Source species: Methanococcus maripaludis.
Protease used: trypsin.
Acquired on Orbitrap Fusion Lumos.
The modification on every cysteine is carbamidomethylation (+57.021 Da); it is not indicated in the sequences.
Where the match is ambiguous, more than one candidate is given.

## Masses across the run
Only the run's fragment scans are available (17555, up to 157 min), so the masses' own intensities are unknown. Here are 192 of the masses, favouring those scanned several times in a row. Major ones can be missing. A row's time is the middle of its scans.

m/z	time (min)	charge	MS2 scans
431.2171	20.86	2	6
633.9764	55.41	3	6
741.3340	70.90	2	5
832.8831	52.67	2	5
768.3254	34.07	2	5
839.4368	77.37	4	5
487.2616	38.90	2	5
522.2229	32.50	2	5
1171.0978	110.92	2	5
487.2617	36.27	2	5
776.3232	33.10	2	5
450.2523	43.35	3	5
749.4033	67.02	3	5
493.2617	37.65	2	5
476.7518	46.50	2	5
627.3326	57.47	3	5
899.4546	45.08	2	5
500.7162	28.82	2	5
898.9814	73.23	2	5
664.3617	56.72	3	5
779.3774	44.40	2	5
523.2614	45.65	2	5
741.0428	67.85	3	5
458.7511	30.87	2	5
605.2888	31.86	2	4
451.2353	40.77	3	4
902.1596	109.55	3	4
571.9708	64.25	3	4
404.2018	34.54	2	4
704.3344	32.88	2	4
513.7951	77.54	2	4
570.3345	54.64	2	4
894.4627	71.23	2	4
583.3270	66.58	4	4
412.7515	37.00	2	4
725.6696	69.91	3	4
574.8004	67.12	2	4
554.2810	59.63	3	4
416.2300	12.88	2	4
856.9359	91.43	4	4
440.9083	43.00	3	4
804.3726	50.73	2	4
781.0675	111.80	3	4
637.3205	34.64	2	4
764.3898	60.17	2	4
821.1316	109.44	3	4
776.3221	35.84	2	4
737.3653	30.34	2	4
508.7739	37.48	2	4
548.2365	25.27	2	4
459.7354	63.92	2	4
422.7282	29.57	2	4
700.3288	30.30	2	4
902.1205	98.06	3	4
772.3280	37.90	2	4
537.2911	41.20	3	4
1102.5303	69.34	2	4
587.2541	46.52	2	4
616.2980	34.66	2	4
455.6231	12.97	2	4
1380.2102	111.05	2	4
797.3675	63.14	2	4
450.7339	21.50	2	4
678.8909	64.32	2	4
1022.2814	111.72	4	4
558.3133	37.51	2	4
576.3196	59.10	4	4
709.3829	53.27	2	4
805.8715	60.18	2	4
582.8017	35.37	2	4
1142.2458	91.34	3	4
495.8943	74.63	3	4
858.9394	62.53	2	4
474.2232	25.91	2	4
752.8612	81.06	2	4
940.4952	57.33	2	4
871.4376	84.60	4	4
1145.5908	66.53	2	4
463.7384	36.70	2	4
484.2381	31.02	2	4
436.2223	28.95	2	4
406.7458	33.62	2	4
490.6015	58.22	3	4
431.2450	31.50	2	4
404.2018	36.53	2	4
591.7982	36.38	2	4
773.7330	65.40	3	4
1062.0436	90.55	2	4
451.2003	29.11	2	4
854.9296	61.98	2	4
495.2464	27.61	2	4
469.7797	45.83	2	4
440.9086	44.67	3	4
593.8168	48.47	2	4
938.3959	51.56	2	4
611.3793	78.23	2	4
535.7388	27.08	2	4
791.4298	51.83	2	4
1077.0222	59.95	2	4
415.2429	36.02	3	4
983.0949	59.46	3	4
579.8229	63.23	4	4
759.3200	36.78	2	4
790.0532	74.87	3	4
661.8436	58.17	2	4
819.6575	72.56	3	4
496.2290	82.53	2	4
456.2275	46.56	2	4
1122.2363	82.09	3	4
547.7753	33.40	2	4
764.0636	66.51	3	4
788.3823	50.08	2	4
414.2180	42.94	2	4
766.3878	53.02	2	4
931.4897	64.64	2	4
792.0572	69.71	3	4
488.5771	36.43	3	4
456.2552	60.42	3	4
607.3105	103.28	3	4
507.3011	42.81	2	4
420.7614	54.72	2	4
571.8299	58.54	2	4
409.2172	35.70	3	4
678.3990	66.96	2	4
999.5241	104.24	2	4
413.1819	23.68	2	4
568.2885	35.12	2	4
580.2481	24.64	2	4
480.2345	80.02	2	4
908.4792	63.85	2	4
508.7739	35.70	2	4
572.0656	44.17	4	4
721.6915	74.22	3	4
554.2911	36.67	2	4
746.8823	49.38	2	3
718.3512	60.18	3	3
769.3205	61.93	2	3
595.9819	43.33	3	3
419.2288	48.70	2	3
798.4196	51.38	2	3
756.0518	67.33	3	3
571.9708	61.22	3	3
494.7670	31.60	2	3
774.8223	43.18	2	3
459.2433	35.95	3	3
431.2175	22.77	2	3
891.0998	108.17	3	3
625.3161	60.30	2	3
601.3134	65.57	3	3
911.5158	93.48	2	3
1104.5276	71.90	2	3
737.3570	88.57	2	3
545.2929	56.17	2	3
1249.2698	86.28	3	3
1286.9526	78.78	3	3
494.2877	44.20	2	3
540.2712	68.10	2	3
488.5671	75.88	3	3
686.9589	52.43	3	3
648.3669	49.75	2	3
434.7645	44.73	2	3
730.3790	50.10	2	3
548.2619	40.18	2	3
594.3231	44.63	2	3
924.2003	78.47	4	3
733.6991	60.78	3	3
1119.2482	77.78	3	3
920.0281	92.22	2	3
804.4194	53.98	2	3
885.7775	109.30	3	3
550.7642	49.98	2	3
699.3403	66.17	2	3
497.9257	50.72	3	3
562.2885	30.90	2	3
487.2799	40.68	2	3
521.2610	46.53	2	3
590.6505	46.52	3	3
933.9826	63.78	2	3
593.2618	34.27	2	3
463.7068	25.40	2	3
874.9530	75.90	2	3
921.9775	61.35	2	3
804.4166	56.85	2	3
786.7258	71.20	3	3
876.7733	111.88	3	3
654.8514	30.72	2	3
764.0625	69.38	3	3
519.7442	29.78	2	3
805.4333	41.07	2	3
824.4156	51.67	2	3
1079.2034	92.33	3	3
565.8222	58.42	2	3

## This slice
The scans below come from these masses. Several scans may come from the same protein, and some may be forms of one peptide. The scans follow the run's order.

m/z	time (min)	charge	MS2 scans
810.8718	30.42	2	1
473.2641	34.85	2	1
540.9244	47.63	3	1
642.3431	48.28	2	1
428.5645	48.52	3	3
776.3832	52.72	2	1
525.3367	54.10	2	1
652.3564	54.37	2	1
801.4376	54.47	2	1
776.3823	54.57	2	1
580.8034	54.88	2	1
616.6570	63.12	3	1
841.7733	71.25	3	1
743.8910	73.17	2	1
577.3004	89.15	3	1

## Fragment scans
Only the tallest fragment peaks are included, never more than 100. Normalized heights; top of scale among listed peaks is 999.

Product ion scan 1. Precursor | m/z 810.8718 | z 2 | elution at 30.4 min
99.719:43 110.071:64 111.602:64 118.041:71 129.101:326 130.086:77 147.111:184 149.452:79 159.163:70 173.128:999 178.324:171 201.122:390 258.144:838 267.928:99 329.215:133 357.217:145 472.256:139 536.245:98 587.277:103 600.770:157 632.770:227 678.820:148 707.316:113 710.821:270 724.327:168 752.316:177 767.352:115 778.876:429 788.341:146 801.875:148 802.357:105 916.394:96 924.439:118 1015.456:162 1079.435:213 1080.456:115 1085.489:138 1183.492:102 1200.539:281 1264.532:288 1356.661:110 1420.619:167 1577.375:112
Likeliest peptide: SIGVGQYQHDM[+15.9949]NQK
P(correct): 0.99
Ion assignments:
mz,ion
147.111,y1
536.245,y4
788.341,y6
916.394,y7
1264.532,y10
632.770,y10(2+)
1420.619,y12
710.821,y12(2+)
767.352,y13(2+)
201.122,b2
258.144,b3
357.217,b4
1085.489,b10
129.101,y1-H2O
130.086,y1-NH3
587.277,y5-CH4SO
1015.456,y8-CH4SO
1200.539,y10-CH4SO
600.770,y10-CH4SO(2+)
678.820,y12-CH4SO(2+)
173.128,a2
329.215,a4
778.876,p-CH4SO(2+)
801.875,p-H2O(2+)
802.357,p-NH3(2+)
110.071,imm H

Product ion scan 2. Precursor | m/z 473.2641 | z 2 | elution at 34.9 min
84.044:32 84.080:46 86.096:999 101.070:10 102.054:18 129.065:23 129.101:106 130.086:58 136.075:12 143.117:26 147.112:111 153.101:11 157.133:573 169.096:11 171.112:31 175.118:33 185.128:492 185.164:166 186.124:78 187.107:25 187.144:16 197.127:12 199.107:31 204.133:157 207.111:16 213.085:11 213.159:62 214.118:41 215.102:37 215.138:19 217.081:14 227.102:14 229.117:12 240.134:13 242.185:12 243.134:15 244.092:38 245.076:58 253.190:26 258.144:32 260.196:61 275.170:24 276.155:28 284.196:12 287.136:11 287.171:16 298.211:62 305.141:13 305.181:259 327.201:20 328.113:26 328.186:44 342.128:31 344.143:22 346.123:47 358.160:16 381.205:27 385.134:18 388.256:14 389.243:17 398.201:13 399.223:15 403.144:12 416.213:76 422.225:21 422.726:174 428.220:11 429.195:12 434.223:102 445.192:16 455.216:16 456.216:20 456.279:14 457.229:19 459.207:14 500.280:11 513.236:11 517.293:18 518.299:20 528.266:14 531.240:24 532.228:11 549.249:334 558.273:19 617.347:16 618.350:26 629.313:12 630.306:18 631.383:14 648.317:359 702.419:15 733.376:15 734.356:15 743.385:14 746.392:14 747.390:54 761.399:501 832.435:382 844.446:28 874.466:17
Likeliest peptide: IALVDETGK
P(correct): 0.99
Ion assignments:
mz,ion
147.112,y1
204.133,y2
305.181,y3
434.223,y4
549.249,y5
648.317,y6
761.399,y7
381.205,y7(2+)
832.435,y8
185.128,b2
298.211,b3
129.101,y1-H2O
130.086,y1-NH3
186.124,y2-H2O
187.107,y2-NH3
287.171,y3-H2O
416.213,y4-H2O
531.240,y5-H2O
532.228,y5-NH3
630.306,y6-H2O
743.385,y7-H2O
157.133,a2
185.164,internal-LV-CO
213.159,internal-LV
215.102,internal-VD
217.081,internal-DE-CO
245.076,internal-DE
284.196,internal-ALV
328.113,internal-DET-H2O
328.186,internal-LVD
344.143,internal-VDE
346.123,internal-DET
399.223,internal-ALVD
403.144,internal-DETG
445.192,internal-VDET
457.229,internal-LVDE
84.044,imm E-H2O
84.080,imm K-NH3
86.096,imm L/I
102.054,imm E

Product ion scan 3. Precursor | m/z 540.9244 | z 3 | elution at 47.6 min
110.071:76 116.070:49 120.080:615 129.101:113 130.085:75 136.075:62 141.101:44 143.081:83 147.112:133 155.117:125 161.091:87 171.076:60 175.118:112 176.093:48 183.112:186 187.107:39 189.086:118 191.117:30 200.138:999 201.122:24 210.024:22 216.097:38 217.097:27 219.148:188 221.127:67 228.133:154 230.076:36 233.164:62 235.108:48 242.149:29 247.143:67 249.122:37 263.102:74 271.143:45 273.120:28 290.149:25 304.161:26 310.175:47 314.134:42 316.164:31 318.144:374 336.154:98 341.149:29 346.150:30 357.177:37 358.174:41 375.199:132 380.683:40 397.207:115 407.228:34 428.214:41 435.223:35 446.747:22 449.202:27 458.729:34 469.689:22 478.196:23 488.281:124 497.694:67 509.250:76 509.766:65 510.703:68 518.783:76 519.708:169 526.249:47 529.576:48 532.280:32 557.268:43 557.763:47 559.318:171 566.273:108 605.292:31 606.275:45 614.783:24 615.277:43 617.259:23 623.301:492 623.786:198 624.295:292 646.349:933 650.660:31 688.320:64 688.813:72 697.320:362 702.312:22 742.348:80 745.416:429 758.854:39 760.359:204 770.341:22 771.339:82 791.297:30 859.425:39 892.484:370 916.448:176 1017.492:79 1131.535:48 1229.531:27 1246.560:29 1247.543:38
Likeliest peptide: NLFDNTGVHPESYK
P(correct): 0.99
Ion assignments:
mz,ion
147.112,y1
310.175,y2
397.207,y3
526.249,y4
623.301,y5
760.359,y6
380.683,y6(2+)
859.425,y7
916.448,y8
458.729,y8(2+)
1017.492,y9
509.250,y9(2+)
1131.535,y10
566.273,y10(2+)
1246.560,y11
623.786,y11(2+)
697.320,y12(2+)
228.133,b2
375.199,b3
129.101,y1-H2O
130.085,y1-NH3
605.292,y5-H2O
606.275,y5-NH3
742.348,y6-H2O
557.268,y10-H2O(2+)
557.763,y10-NH3(2+)
1229.531,y11-NH3
614.783,y11-H2O(2+)
615.277,y11-NH3(2+)
688.320,y12-H2O(2+)
688.813,y12-NH3(2+)
358.174,b3-NH3
200.138,a2
216.097,internal-NT
230.076,internal-DN
235.108,internal-FD-CO
263.102,internal-FD
273.120,internal-NTG
314.134,internal-PES
110.071,imm H
120.080,imm F
136.075,imm Y

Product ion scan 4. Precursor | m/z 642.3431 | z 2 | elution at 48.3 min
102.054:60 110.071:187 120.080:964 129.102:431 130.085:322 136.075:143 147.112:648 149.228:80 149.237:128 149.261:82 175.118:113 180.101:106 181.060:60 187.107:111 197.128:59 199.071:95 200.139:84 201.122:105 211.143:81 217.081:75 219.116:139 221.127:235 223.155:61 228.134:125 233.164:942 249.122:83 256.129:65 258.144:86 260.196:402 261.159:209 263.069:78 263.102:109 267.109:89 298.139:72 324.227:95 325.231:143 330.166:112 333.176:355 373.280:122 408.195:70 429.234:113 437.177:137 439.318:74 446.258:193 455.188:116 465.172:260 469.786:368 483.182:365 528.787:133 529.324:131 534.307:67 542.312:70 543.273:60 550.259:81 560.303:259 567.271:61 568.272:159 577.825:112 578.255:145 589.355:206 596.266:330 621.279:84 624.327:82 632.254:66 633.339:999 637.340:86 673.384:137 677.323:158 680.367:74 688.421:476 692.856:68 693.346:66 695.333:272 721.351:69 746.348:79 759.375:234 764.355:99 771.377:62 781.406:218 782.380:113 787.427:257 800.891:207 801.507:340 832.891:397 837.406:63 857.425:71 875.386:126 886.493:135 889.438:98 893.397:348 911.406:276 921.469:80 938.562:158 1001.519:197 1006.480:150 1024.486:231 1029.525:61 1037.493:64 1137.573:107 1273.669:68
Likeliest peptide: ESEHIVSEILK
P(correct): 0.99
Ion assignments:
mz,ion
147.112,y1
260.196,y2
373.280,y3
589.355,y5
688.421,y6
801.507,y7
938.562,y8
469.786,y8(2+)
534.307,y9(2+)
577.825,y10(2+)
217.081,b2
483.182,b4
596.266,b5
695.333,b6
911.406,b8
1024.486,b9
1137.573,b10
129.102,y1-H2O
130.085,y1-NH3
199.071,b2-H2O
465.172,b4-H2O
578.255,b5-H2O
677.323,b6-H2O
764.355,b7-H2O
893.397,b8-H2O
1006.480,b9-H2O
102.054,a1
455.188,a4
568.272,a5
633.339,p-H2O(2+)
187.107,internal-VS
267.109,internal-EH
330.166,internal-SEI
429.234,internal-IVSE
110.071,imm H

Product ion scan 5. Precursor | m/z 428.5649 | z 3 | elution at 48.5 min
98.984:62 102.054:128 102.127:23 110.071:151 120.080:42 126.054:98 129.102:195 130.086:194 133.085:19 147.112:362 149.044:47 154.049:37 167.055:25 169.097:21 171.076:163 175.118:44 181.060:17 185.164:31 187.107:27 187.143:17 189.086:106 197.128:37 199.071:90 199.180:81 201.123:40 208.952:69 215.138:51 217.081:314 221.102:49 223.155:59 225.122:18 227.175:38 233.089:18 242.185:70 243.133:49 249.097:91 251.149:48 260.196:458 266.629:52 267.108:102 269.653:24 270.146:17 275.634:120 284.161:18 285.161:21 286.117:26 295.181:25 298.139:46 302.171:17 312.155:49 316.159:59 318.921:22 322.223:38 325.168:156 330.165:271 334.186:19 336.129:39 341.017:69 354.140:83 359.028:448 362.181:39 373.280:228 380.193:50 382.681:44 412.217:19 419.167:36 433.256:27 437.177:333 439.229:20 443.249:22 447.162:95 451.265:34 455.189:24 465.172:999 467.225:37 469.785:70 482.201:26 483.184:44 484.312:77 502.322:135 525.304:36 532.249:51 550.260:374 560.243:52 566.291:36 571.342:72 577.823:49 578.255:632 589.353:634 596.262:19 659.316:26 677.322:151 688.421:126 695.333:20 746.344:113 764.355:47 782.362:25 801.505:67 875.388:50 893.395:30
The same neutral mass as scan 4, in a different charge state and at about the same time. Shared peaks include scan 4's y1, y2, y3, y5, y6, y7, y8(2+) and y10(2+).
Likeliest peptide: ESEHIVSEILK
P(correct): 0.99
Ion assignments:
mz,ion
147.112,y1
260.196,y2
373.280,y3
187.143,y3(2+)
502.322,y4
589.353,y5
295.181,y5(2+)
688.421,y6
801.505,y7
469.785,y8(2+)
577.823,y10(2+)
217.081,b2
483.184,b4
596.262,b5
695.333,b6
782.362,b7
129.102,y1-H2O
130.086,y1-NH3
242.185,y2-H2O
484.312,y4-H2O
571.342,y5-H2O
525.304,y9-H2O(2+)
199.071,b2-H2O
465.172,b4-H2O
233.089,b4-H2O(2+)
578.255,b5-H2O
677.322,b6-H2O
764.355,b7-H2O
382.681,b7-H2O(2+)
893.395,b8-H2O
102.054,a1
189.086,a2
455.189,a4
169.097,internal-VS-H2O
187.107,internal-VS
199.180,internal-IL-CO
215.138,internal-EI-CO
223.155,internal-HI-CO
225.122,internal-EI-H2O
227.175,internal-IL
243.133,internal-EI
249.097,internal-EH-H2O
251.149,internal-HI
267.108,internal-EH
312.155,internal-SEI-H2O
330.165,internal-SEI
336.129,internal-SEH-H2O
354.140,internal-SEH
362.181,internal-EHI-H2O
380.193,internal-EHI
443.249,internal-SEIL
467.225,internal-SEHI
110.071,imm H

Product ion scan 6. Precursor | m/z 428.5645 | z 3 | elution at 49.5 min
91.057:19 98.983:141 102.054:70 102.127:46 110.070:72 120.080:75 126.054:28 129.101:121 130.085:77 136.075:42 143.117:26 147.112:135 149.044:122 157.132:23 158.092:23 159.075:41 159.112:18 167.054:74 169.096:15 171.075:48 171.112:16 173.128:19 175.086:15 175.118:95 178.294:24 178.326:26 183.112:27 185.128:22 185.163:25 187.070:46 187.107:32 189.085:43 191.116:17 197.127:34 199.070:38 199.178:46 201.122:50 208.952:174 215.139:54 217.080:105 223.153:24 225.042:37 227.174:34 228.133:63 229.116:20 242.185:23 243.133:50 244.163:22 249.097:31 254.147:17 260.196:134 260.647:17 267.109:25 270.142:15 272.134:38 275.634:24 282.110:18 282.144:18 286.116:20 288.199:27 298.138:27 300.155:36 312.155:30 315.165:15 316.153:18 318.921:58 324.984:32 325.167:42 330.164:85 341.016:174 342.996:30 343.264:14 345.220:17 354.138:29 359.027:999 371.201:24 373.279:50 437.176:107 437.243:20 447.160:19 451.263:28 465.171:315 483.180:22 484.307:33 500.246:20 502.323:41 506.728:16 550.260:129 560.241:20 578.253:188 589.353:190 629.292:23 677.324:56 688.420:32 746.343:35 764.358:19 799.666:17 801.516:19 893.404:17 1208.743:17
The same neutral mass as scan 4, at another charge. The peaks in common include that scan's b2, b4, y1, y2, y3, y5 and y6.
Likeliest peptide: ESEHIVSEILK
P(correct): 0.99
Ion assignments:
mz,ion
147.112,y1
260.196,y2
373.279,y3
502.323,y4
589.353,y5
688.420,y6
217.080,b2
483.180,b4
129.101,y1-H2O
130.085,y1-NH3
242.185,y2-H2O
484.307,y4-H2O
199.070,b2-H2O
465.171,b4-H2O
578.253,b5-H2O
677.324,b6-H2O
764.358,b7-H2O
893.404,b8-H2O
102.054,a1
189.085,a2
312.155,internal-SEI-H2O
330.164,internal-SEI
354.138,internal-SEH
110.070,imm H

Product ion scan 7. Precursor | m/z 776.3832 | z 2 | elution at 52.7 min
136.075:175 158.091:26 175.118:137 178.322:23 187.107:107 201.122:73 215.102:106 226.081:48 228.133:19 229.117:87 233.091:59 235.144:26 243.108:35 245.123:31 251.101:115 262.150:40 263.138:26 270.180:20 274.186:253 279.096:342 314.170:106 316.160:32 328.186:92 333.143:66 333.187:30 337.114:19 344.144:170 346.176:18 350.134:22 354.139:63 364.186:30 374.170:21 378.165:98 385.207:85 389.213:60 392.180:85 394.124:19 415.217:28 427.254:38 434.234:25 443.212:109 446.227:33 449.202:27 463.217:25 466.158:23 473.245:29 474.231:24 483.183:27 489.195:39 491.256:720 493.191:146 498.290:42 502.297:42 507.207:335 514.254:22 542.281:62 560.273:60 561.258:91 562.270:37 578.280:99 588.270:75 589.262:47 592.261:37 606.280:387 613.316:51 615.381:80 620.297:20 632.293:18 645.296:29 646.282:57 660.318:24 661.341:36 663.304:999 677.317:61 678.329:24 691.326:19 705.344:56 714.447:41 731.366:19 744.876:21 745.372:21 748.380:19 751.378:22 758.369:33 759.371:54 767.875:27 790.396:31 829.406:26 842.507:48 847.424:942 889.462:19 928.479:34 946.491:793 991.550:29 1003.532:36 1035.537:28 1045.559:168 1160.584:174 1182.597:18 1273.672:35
Likeliest peptide: YDIDVVAIGN[+0.9840]GTASR
P(correct): 0.98
Ion assignments:
mz,ion
175.118,y1
262.150,y2
333.187,y3
434.234,y4
491.256,y5
663.304,y7
847.424,y9
1045.559,y11
1160.584,y12
1273.672,y13
279.096,b2
392.180,b3
507.207,b4
606.280,b5
705.344,b6
889.462,b8
946.491,b9
158.091,y1-NH3
245.123,y2-NH3
316.160,y3-NH3
473.245,y5-H2O
474.231,y5-NH3
645.296,y7-H2O
646.282,y7-NH3
829.406,y9-H2O
374.170,b3-H2O
489.195,b4-H2O
588.270,b5-H2O
758.369,b7-H2O
928.479,b9-H2O
251.101,a2
364.186,a3
578.280,a5
767.875,p-NH3(2+)
187.107,internal-DV-CO
201.122,internal-DI-CO
215.102,internal-DV
229.117,internal-DI
270.180,internal-VVA
314.170,internal-DVV
328.186,internal-IDV
344.144,internal-DID
385.207,internal-DVVA
427.254,internal-IDVV
443.212,internal-DIDV
136.075,imm Y

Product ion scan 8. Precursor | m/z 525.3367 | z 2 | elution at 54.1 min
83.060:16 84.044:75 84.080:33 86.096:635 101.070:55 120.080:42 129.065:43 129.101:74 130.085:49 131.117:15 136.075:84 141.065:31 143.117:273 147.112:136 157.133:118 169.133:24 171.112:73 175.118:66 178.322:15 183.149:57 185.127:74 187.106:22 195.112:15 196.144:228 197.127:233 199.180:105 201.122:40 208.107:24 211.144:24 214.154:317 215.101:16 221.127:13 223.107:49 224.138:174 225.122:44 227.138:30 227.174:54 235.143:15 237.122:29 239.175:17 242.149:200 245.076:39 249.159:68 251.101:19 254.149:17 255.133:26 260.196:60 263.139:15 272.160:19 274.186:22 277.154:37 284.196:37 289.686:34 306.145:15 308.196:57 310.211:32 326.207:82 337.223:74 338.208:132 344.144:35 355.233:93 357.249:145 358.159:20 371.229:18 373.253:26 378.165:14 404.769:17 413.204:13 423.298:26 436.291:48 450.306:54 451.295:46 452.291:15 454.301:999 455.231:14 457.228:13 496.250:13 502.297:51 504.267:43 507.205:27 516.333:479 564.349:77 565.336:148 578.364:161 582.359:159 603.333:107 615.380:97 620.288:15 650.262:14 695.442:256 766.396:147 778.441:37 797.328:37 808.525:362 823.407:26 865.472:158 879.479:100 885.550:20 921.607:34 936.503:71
Likeliest peptide: QLLLQPPIK
P(correct): 0.99
Ion assignments:
mz,ion
147.112,y1
260.196,y2
357.249,y3
454.301,y4
582.359,y5
695.442,y6
808.525,y7
404.769,y7(2+)
921.607,y8
242.149,b2
355.233,b3
129.101,y1-H2O
130.085,y1-NH3
436.291,y4-H2O
565.336,y5-NH3
224.138,b2-H2O
225.122,b2-NH3
337.223,b3-H2O
338.208,b3-NH3
450.306,b4-H2O
451.295,b4-NH3
578.364,b5-H2O
885.550,b8-H2O
101.070,a1
214.154,a2
516.333,p-H2O(2+)
183.149,internal-PI-CO
195.112,internal-PP
199.180,internal-LL-CO
211.144,internal-PI
227.174,internal-LL
308.196,internal-PPI
84.044,imm Q-NH3
84.080,imm K-NH3
86.096,imm L/I

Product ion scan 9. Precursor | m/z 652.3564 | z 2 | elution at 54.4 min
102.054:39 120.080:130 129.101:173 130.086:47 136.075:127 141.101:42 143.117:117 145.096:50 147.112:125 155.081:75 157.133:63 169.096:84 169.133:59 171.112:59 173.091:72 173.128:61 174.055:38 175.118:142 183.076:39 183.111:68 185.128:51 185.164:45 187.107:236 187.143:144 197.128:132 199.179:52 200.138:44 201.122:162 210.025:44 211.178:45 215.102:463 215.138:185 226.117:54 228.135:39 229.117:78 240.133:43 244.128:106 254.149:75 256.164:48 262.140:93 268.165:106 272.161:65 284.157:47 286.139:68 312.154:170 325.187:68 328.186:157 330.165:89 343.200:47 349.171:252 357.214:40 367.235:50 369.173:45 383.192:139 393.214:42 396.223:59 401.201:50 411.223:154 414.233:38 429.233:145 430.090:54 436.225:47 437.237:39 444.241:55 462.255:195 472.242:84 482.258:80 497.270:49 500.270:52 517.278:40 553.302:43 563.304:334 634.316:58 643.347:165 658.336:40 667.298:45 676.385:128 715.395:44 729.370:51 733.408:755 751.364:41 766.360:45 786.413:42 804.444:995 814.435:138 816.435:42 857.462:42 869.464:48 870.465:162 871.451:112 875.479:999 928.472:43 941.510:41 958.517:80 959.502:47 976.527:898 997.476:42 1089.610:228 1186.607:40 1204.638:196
Likeliest peptide: no peptide assigned

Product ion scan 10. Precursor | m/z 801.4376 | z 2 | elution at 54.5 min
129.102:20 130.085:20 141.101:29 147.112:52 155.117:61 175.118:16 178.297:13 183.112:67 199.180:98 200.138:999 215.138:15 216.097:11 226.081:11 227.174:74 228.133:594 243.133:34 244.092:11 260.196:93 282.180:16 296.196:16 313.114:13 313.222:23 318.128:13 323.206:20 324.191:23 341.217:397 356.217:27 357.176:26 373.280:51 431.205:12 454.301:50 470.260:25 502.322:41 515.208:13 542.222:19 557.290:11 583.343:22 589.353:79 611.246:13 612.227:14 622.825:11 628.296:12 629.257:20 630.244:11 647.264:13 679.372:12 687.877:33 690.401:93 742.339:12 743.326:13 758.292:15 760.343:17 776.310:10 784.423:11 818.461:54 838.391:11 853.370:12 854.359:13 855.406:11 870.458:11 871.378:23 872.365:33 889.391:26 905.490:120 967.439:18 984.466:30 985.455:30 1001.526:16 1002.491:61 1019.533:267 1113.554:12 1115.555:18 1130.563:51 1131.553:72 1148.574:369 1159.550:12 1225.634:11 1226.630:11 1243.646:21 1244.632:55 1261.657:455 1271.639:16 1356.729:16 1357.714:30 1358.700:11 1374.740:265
Likeliest peptide: NIILENSQTSEILK
P(correct): 0.99
Ion assignments:
mz,ion
147.112,y1
260.196,y2
373.280,y3
502.322,y4
589.353,y5
690.401,y6
818.461,y7
905.490,y8
1019.533,y9
1148.574,y10
1261.657,y11
1374.740,y12
687.877,y12(2+)
228.133,b2
341.217,b3
454.301,b4
583.343,b5
784.423,b7
129.102,y1-H2O
130.085,y1-NH3
1001.526,y9-H2O
1130.563,y10-H2O
1131.553,y10-NH3
1243.646,y11-H2O
1244.632,y11-NH3
622.825,y11-NH3(2+)
1356.729,y12-H2O
1357.714,y12-NH3
323.206,b3-H2O
324.191,b3-NH3
679.372,b6-H2O
200.138,a2
313.222,a3
199.180,internal-II-CO
215.138,internal-LE-CO
216.097,internal-SQ
226.081,internal-EN-H2O
227.174,internal-II
243.133,internal-LE
244.092,internal-EN
318.128,internal-TSE
356.217,internal-ILE
357.176,internal-LEN
470.260,internal-ILEN

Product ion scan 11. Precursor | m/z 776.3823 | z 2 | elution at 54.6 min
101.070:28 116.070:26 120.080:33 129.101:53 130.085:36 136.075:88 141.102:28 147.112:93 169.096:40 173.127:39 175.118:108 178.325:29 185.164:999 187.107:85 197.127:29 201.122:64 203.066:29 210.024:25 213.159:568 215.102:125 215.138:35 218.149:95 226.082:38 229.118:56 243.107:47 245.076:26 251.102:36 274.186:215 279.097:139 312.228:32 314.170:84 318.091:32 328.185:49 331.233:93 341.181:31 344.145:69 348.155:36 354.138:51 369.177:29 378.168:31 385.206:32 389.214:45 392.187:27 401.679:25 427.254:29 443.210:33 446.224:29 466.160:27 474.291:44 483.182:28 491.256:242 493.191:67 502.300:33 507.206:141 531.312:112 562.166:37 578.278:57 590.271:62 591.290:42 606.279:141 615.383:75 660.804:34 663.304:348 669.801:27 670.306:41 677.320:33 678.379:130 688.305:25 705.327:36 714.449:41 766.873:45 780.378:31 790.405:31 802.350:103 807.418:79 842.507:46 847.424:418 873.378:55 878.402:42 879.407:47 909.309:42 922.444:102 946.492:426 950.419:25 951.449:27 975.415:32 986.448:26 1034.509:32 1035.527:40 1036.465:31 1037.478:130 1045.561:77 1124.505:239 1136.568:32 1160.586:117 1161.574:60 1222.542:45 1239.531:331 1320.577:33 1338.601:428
Same precursor as scan 7, but 2 min later. The peaks in common include scan 7's b5, b9, y1, y5, y7, y9, y11 and y12.
Likeliest peptide: YDIDVVAIGN[+0.9840]GTASR
P(correct): 0.98
Ion assignments:
mz,ion
175.118,y1
491.256,y5
663.304,y7
847.424,y9
1045.561,y11
1160.586,y12
279.097,b2
507.206,b4
606.279,b5
946.492,b9
251.102,a2
578.278,a5
314.170,internal-DVV
328.185,internal-IDV
344.145,internal-DID
385.206,internal-DVVA
427.254,internal-IDVV
443.210,internal-DIDV
136.075,imm Y

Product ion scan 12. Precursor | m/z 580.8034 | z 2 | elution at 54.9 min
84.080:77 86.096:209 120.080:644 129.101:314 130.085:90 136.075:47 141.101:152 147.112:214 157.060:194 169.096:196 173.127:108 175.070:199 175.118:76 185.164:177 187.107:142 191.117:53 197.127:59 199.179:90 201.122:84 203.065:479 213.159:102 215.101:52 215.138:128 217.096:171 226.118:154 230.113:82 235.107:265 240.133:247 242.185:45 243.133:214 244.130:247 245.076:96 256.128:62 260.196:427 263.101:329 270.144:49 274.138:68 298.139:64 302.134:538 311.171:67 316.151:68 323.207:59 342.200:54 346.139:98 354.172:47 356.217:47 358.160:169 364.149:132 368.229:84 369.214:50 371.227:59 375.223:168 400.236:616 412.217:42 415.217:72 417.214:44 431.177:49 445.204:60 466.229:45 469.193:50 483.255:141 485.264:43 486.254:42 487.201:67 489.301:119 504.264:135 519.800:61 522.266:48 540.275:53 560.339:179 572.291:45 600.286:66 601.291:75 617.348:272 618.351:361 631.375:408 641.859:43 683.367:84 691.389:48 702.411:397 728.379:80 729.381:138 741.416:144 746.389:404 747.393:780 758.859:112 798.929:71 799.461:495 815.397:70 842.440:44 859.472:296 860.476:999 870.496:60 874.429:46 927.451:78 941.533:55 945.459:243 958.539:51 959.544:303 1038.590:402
Likeliest peptide: SDVLELEDLK
P(correct): 0.50
Could also be: SDVLEIEDLK [0.50]
I/L variants: identical fragment masses.
Ion assignments for the leading candidate:
mz,ion
147.112,y1
260.196,y2
375.223,y3
504.264,y4
617.348,y5
746.389,y6
859.472,y7
958.539,y8
203.065,b2
302.134,b3
415.217,b4
129.101,y1-H2O
130.085,y1-NH3
242.185,y2-H2O
486.254,y4-H2O
728.379,y6-H2O
842.440,y7-NH3
175.070,a2
274.138,a3
572.291,p-NH3(2+)
342.200,internal-VLE
356.217,internal-LEL
358.160,internal-LED
487.201,internal-ELED
84.080,imm K-NH3
86.096,imm L/I

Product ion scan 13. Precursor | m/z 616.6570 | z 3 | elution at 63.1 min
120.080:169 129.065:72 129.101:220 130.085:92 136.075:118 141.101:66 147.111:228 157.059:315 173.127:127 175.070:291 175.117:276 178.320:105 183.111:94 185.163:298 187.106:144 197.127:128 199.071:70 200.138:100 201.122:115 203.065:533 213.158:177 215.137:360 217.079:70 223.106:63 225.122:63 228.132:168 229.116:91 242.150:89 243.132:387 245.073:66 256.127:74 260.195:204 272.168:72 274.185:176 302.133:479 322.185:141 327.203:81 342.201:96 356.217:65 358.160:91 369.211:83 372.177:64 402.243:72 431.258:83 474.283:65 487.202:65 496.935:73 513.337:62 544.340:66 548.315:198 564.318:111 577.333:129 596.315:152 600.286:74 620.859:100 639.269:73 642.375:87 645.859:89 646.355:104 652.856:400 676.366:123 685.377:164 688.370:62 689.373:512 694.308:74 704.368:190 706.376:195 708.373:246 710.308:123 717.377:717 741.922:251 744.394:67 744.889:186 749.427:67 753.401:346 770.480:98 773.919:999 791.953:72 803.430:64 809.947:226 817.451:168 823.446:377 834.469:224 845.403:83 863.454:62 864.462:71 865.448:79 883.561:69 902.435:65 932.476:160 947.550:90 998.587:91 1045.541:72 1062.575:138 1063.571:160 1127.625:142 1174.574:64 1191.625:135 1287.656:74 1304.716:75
Likeliest peptide: SDVLELEDLKEGM[+15.9949]ILK
P(correct): 0.50
Could also be: SDVLEIEDLKEGM[+15.9949]ILK [0.50]
I/L variants: identical fragment masses.
Ion assignments for the leading candidate:
mz,ion
147.111,y1
260.195,y2
577.333,y5
706.376,y6
834.469,y7
947.550,y8
474.283,y8(2+)
1062.575,y9
1191.625,y10
596.315,y10(2+)
1304.716,y11
652.856,y11(2+)
717.377,y12(2+)
773.919,y13(2+)
823.446,y14(2+)
203.065,b2
302.133,b3
129.101,y1-H2O
130.085,y1-NH3
513.337,y5-CH4SO
642.375,y6-CH4SO
688.370,y6-H2O
817.451,y7-NH3
883.561,y8-CH4SO
998.587,y9-CH4SO
1127.625,y10-CH4SO
564.318,y10-CH4SO(2+)
620.859,y11-CH4SO(2+)
685.377,y12-CH4SO(2+)
708.373,y12-H2O(2+)
741.922,y13-CH4SO(2+)
175.070,a2
342.201,internal-VLE
356.217,internal-LEL
358.160,internal-LED
372.177,internal-ELE
487.202,internal-ELED
1063.571,y9 isotope

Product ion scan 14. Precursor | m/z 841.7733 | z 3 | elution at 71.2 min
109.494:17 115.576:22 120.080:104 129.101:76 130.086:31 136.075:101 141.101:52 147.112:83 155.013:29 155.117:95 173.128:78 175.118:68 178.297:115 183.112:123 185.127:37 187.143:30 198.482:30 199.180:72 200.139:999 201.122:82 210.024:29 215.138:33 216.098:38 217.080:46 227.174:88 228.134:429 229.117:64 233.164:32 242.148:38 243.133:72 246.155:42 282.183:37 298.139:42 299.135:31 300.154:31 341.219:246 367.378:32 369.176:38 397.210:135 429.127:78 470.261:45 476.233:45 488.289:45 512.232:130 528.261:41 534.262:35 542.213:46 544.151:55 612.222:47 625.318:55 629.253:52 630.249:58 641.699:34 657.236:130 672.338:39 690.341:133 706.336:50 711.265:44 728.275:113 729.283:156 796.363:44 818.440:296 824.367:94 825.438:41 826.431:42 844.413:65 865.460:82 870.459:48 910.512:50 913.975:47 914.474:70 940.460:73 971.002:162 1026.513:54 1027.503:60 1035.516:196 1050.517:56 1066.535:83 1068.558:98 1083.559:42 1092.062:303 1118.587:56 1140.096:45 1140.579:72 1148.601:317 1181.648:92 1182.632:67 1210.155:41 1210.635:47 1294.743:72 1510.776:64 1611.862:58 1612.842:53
Against scan 10, this peptide measures about 921.44 Da heavier. Recurring here: scan 10's b2, b3 and y1. Moved by the same mass, divided by the ion's charge: scan 10's y2 to 1181.648 (y10 here), y3 to 1294.743 (y11 here), y5 to 1510.776 (y13 here), y6 to 1611.862 (y14 here), y12(2+) to 1148.601 (y20(2+) here).
Likeliest peptide: NIILENSQTSEILKDTVIDSYK
P(correct): 0.99
Ion assignments:
mz,ion
147.112,y1
397.210,y3
512.232,y4
625.318,y5
825.438,y7
940.460,y8
1068.558,y9
1181.648,y10
1294.743,y11
1510.776,y13
1611.862,y14
870.459,y15(2+)
913.975,y16(2+)
971.002,y17(2+)
1035.516,y18(2+)
1092.062,y19(2+)
1148.601,y20(2+)
228.134,b2
341.219,b3
129.101,y1-H2O
130.086,y1-NH3
1026.513,y18-H2O(2+)
1083.559,y19-NH3(2+)
1140.096,y20-NH3(2+)
200.139,a2
173.128,internal-TV-CO
183.112,internal-TV-H2O
199.180,internal-II-CO
201.122,internal-TV
215.138,internal-LE-CO
216.098,internal-SQ
217.080,internal-SE
227.174,internal-II
229.117,internal-ID
243.133,internal-LE
470.261,internal-ILEN
136.075,imm Y
914.474,y16(2+) isotope

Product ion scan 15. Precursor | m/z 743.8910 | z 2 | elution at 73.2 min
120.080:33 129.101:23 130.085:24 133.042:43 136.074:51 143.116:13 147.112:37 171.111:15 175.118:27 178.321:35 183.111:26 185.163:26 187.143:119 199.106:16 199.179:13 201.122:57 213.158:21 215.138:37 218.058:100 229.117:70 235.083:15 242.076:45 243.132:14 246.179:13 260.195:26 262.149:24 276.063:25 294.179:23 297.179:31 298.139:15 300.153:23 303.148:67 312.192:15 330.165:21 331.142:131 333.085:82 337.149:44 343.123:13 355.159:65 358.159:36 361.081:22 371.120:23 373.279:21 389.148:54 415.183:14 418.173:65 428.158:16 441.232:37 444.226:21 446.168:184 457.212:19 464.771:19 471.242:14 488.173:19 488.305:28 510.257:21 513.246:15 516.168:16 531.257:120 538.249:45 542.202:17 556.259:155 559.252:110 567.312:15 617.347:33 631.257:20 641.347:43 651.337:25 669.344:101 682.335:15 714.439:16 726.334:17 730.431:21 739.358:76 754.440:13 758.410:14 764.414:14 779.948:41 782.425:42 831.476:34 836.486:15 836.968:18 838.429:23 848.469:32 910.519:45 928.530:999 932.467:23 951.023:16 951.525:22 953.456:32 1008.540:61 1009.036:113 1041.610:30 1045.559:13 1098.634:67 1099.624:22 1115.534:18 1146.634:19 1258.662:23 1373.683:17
Likeliest peptide: LDCGIPTLEDIIK
P(correct): 0.99
Ion assignments:
mz,ion
147.112,y1
260.195,y2
373.279,y3
488.305,y4
617.347,y5
730.431,y6
831.476,y7
928.530,y8
464.771,y8(2+)
1041.610,y9
1098.634,y10
1258.662,y11
1373.683,y12
229.117,b2
389.148,b3
446.168,b4
559.252,b5
129.101,y1-H2O
130.085,y1-NH3
910.519,y8-H2O
428.158,b4-H2O
201.122,a2
418.173,a4
531.257,a5
143.116,internal-GI-CO
171.111,internal-GI
187.143,internal-TL-CO
199.106,internal-PT
215.138,internal-TL
218.058,internal-CG
243.132,internal-LE
276.063,internal-DC
294.179,internal-IPT-H2O
312.192,internal-IPT
331.142,internal-CGI
333.085,internal-DCG
358.159,internal-LED
441.232,internal-PTLE
471.242,internal-LEDI
556.259,internal-PTLED
669.344,internal-PTLEDI
133.042,imm C(cam)

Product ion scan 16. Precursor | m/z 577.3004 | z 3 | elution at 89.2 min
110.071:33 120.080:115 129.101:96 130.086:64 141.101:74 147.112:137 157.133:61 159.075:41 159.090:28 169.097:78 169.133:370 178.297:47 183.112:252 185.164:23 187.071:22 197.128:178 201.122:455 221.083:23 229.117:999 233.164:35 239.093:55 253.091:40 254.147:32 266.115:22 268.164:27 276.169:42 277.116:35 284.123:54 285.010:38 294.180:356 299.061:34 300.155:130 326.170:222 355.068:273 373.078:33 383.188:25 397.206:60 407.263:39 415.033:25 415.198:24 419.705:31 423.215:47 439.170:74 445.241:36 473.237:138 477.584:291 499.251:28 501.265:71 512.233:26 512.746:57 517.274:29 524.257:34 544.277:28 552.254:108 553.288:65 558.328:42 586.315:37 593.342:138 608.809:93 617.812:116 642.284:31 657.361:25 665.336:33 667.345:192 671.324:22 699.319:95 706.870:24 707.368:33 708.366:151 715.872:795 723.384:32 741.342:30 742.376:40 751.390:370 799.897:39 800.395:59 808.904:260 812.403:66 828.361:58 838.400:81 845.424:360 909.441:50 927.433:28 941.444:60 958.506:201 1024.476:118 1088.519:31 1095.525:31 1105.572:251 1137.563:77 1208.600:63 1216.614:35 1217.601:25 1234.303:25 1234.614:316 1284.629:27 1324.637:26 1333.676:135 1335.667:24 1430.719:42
Likeliest peptide: LDAPVEFIHDWIFK
P(correct): 0.99
Ion assignments:
mz,ion
147.112,y1
294.180,y2
407.263,y3
593.342,y4
708.366,y5
845.424,y6
423.215,y6(2+)
958.506,y7
1105.572,y8
553.288,y8(2+)
1234.614,y9
617.812,y9(2+)
1333.676,y10
667.345,y10(2+)
1430.719,y11
715.872,y11(2+)
477.584,y11(3+)
751.390,y12(2+)
501.265,y12(3+)
808.904,y13(2+)
229.117,b2
300.155,b3
397.206,b4
1137.563,b10
129.101,y1-H2O
130.086,y1-NH3
276.169,y2-H2O
1216.614,y9-H2O
1217.601,y9-NH3
608.809,y9-H2O(2+)
706.870,y11-H2O(2+)
707.368,y11-NH3(2+)
742.376,y12-H2O(2+)
799.897,y13-H2O(2+)
800.395,y13-NH3(2+)
201.122,a2
141.101,internal-AP-CO
159.075,internal-DA-CO
169.097,internal-AP
169.133,internal-PV-CO
187.071,internal-DA
197.128,internal-PV
253.091,internal-HD
268.164,internal-APV
277.116,internal-EF
284.123,internal-DAP
326.170,internal-PVE
383.188,internal-DAPV
439.170,internal-HDW
473.237,internal-PVEF
552.254,internal-IHDW
586.315,internal-PVEFI
110.071,imm H
120.080,imm F
159.090,imm W

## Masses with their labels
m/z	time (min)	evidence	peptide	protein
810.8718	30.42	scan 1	SIGVGQYQHDM[+15.9949]NQK	RNA binding S1 (Q6LY64)
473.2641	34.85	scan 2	IALVDETGK	RNA binding S1 (Q6LY64)
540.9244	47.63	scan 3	NLFDNTGVHPESYK	RNA binding S1 (Q6LY64)
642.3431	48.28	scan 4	ESEHIVSEILK	RNA binding S1 (Q6LY64)
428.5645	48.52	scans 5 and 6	ESEHIVSEILK	RNA binding S1 (Q6LY64)
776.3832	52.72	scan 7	YDIDVVAIGN[+0.9840]GTASR	RNA binding S1 (Q6LY64)
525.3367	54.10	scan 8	QLLLQPPIK	RNA binding S1 (Q6LY64)
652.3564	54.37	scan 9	unassigned	-
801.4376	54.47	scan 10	NIILENSQTSEILK	RNA binding S1 (Q6LY64)
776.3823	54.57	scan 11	YDIDVVAIGN[+0.9840]GTASR	RNA binding S1 (Q6LY64)
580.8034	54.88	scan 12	SDVLELEDLK (I or L uncertain)	RNA binding S1 (Q6LY64)
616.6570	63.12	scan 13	SDVLELEDLKEGM[+15.9949]ILK (I or L uncertain)	RNA binding S1 (Q6LY64)
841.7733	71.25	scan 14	NIILENSQTSEILKDTVIDSYK	RNA binding S1 (Q6LY64)
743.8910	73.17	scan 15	LDCGIPTLEDIIK	RNA binding S1 (Q6LY64)
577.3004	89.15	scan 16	LDAPVEFIHDWIFK	RNA binding S1 (Q6LY64)

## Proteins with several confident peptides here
- Scans 1, 2, 3, 4, 5, 6, 7, 8, 10, 11, 12, 13, 14, 15 and 16: 12 peptides of RNA binding S1 (MMP1127, Q6LY64). These scans cover residues 235-270, 303-311, 328-336, 366-391, 451-464, 548-561, 598-610 and 630-645 of its 713 residues.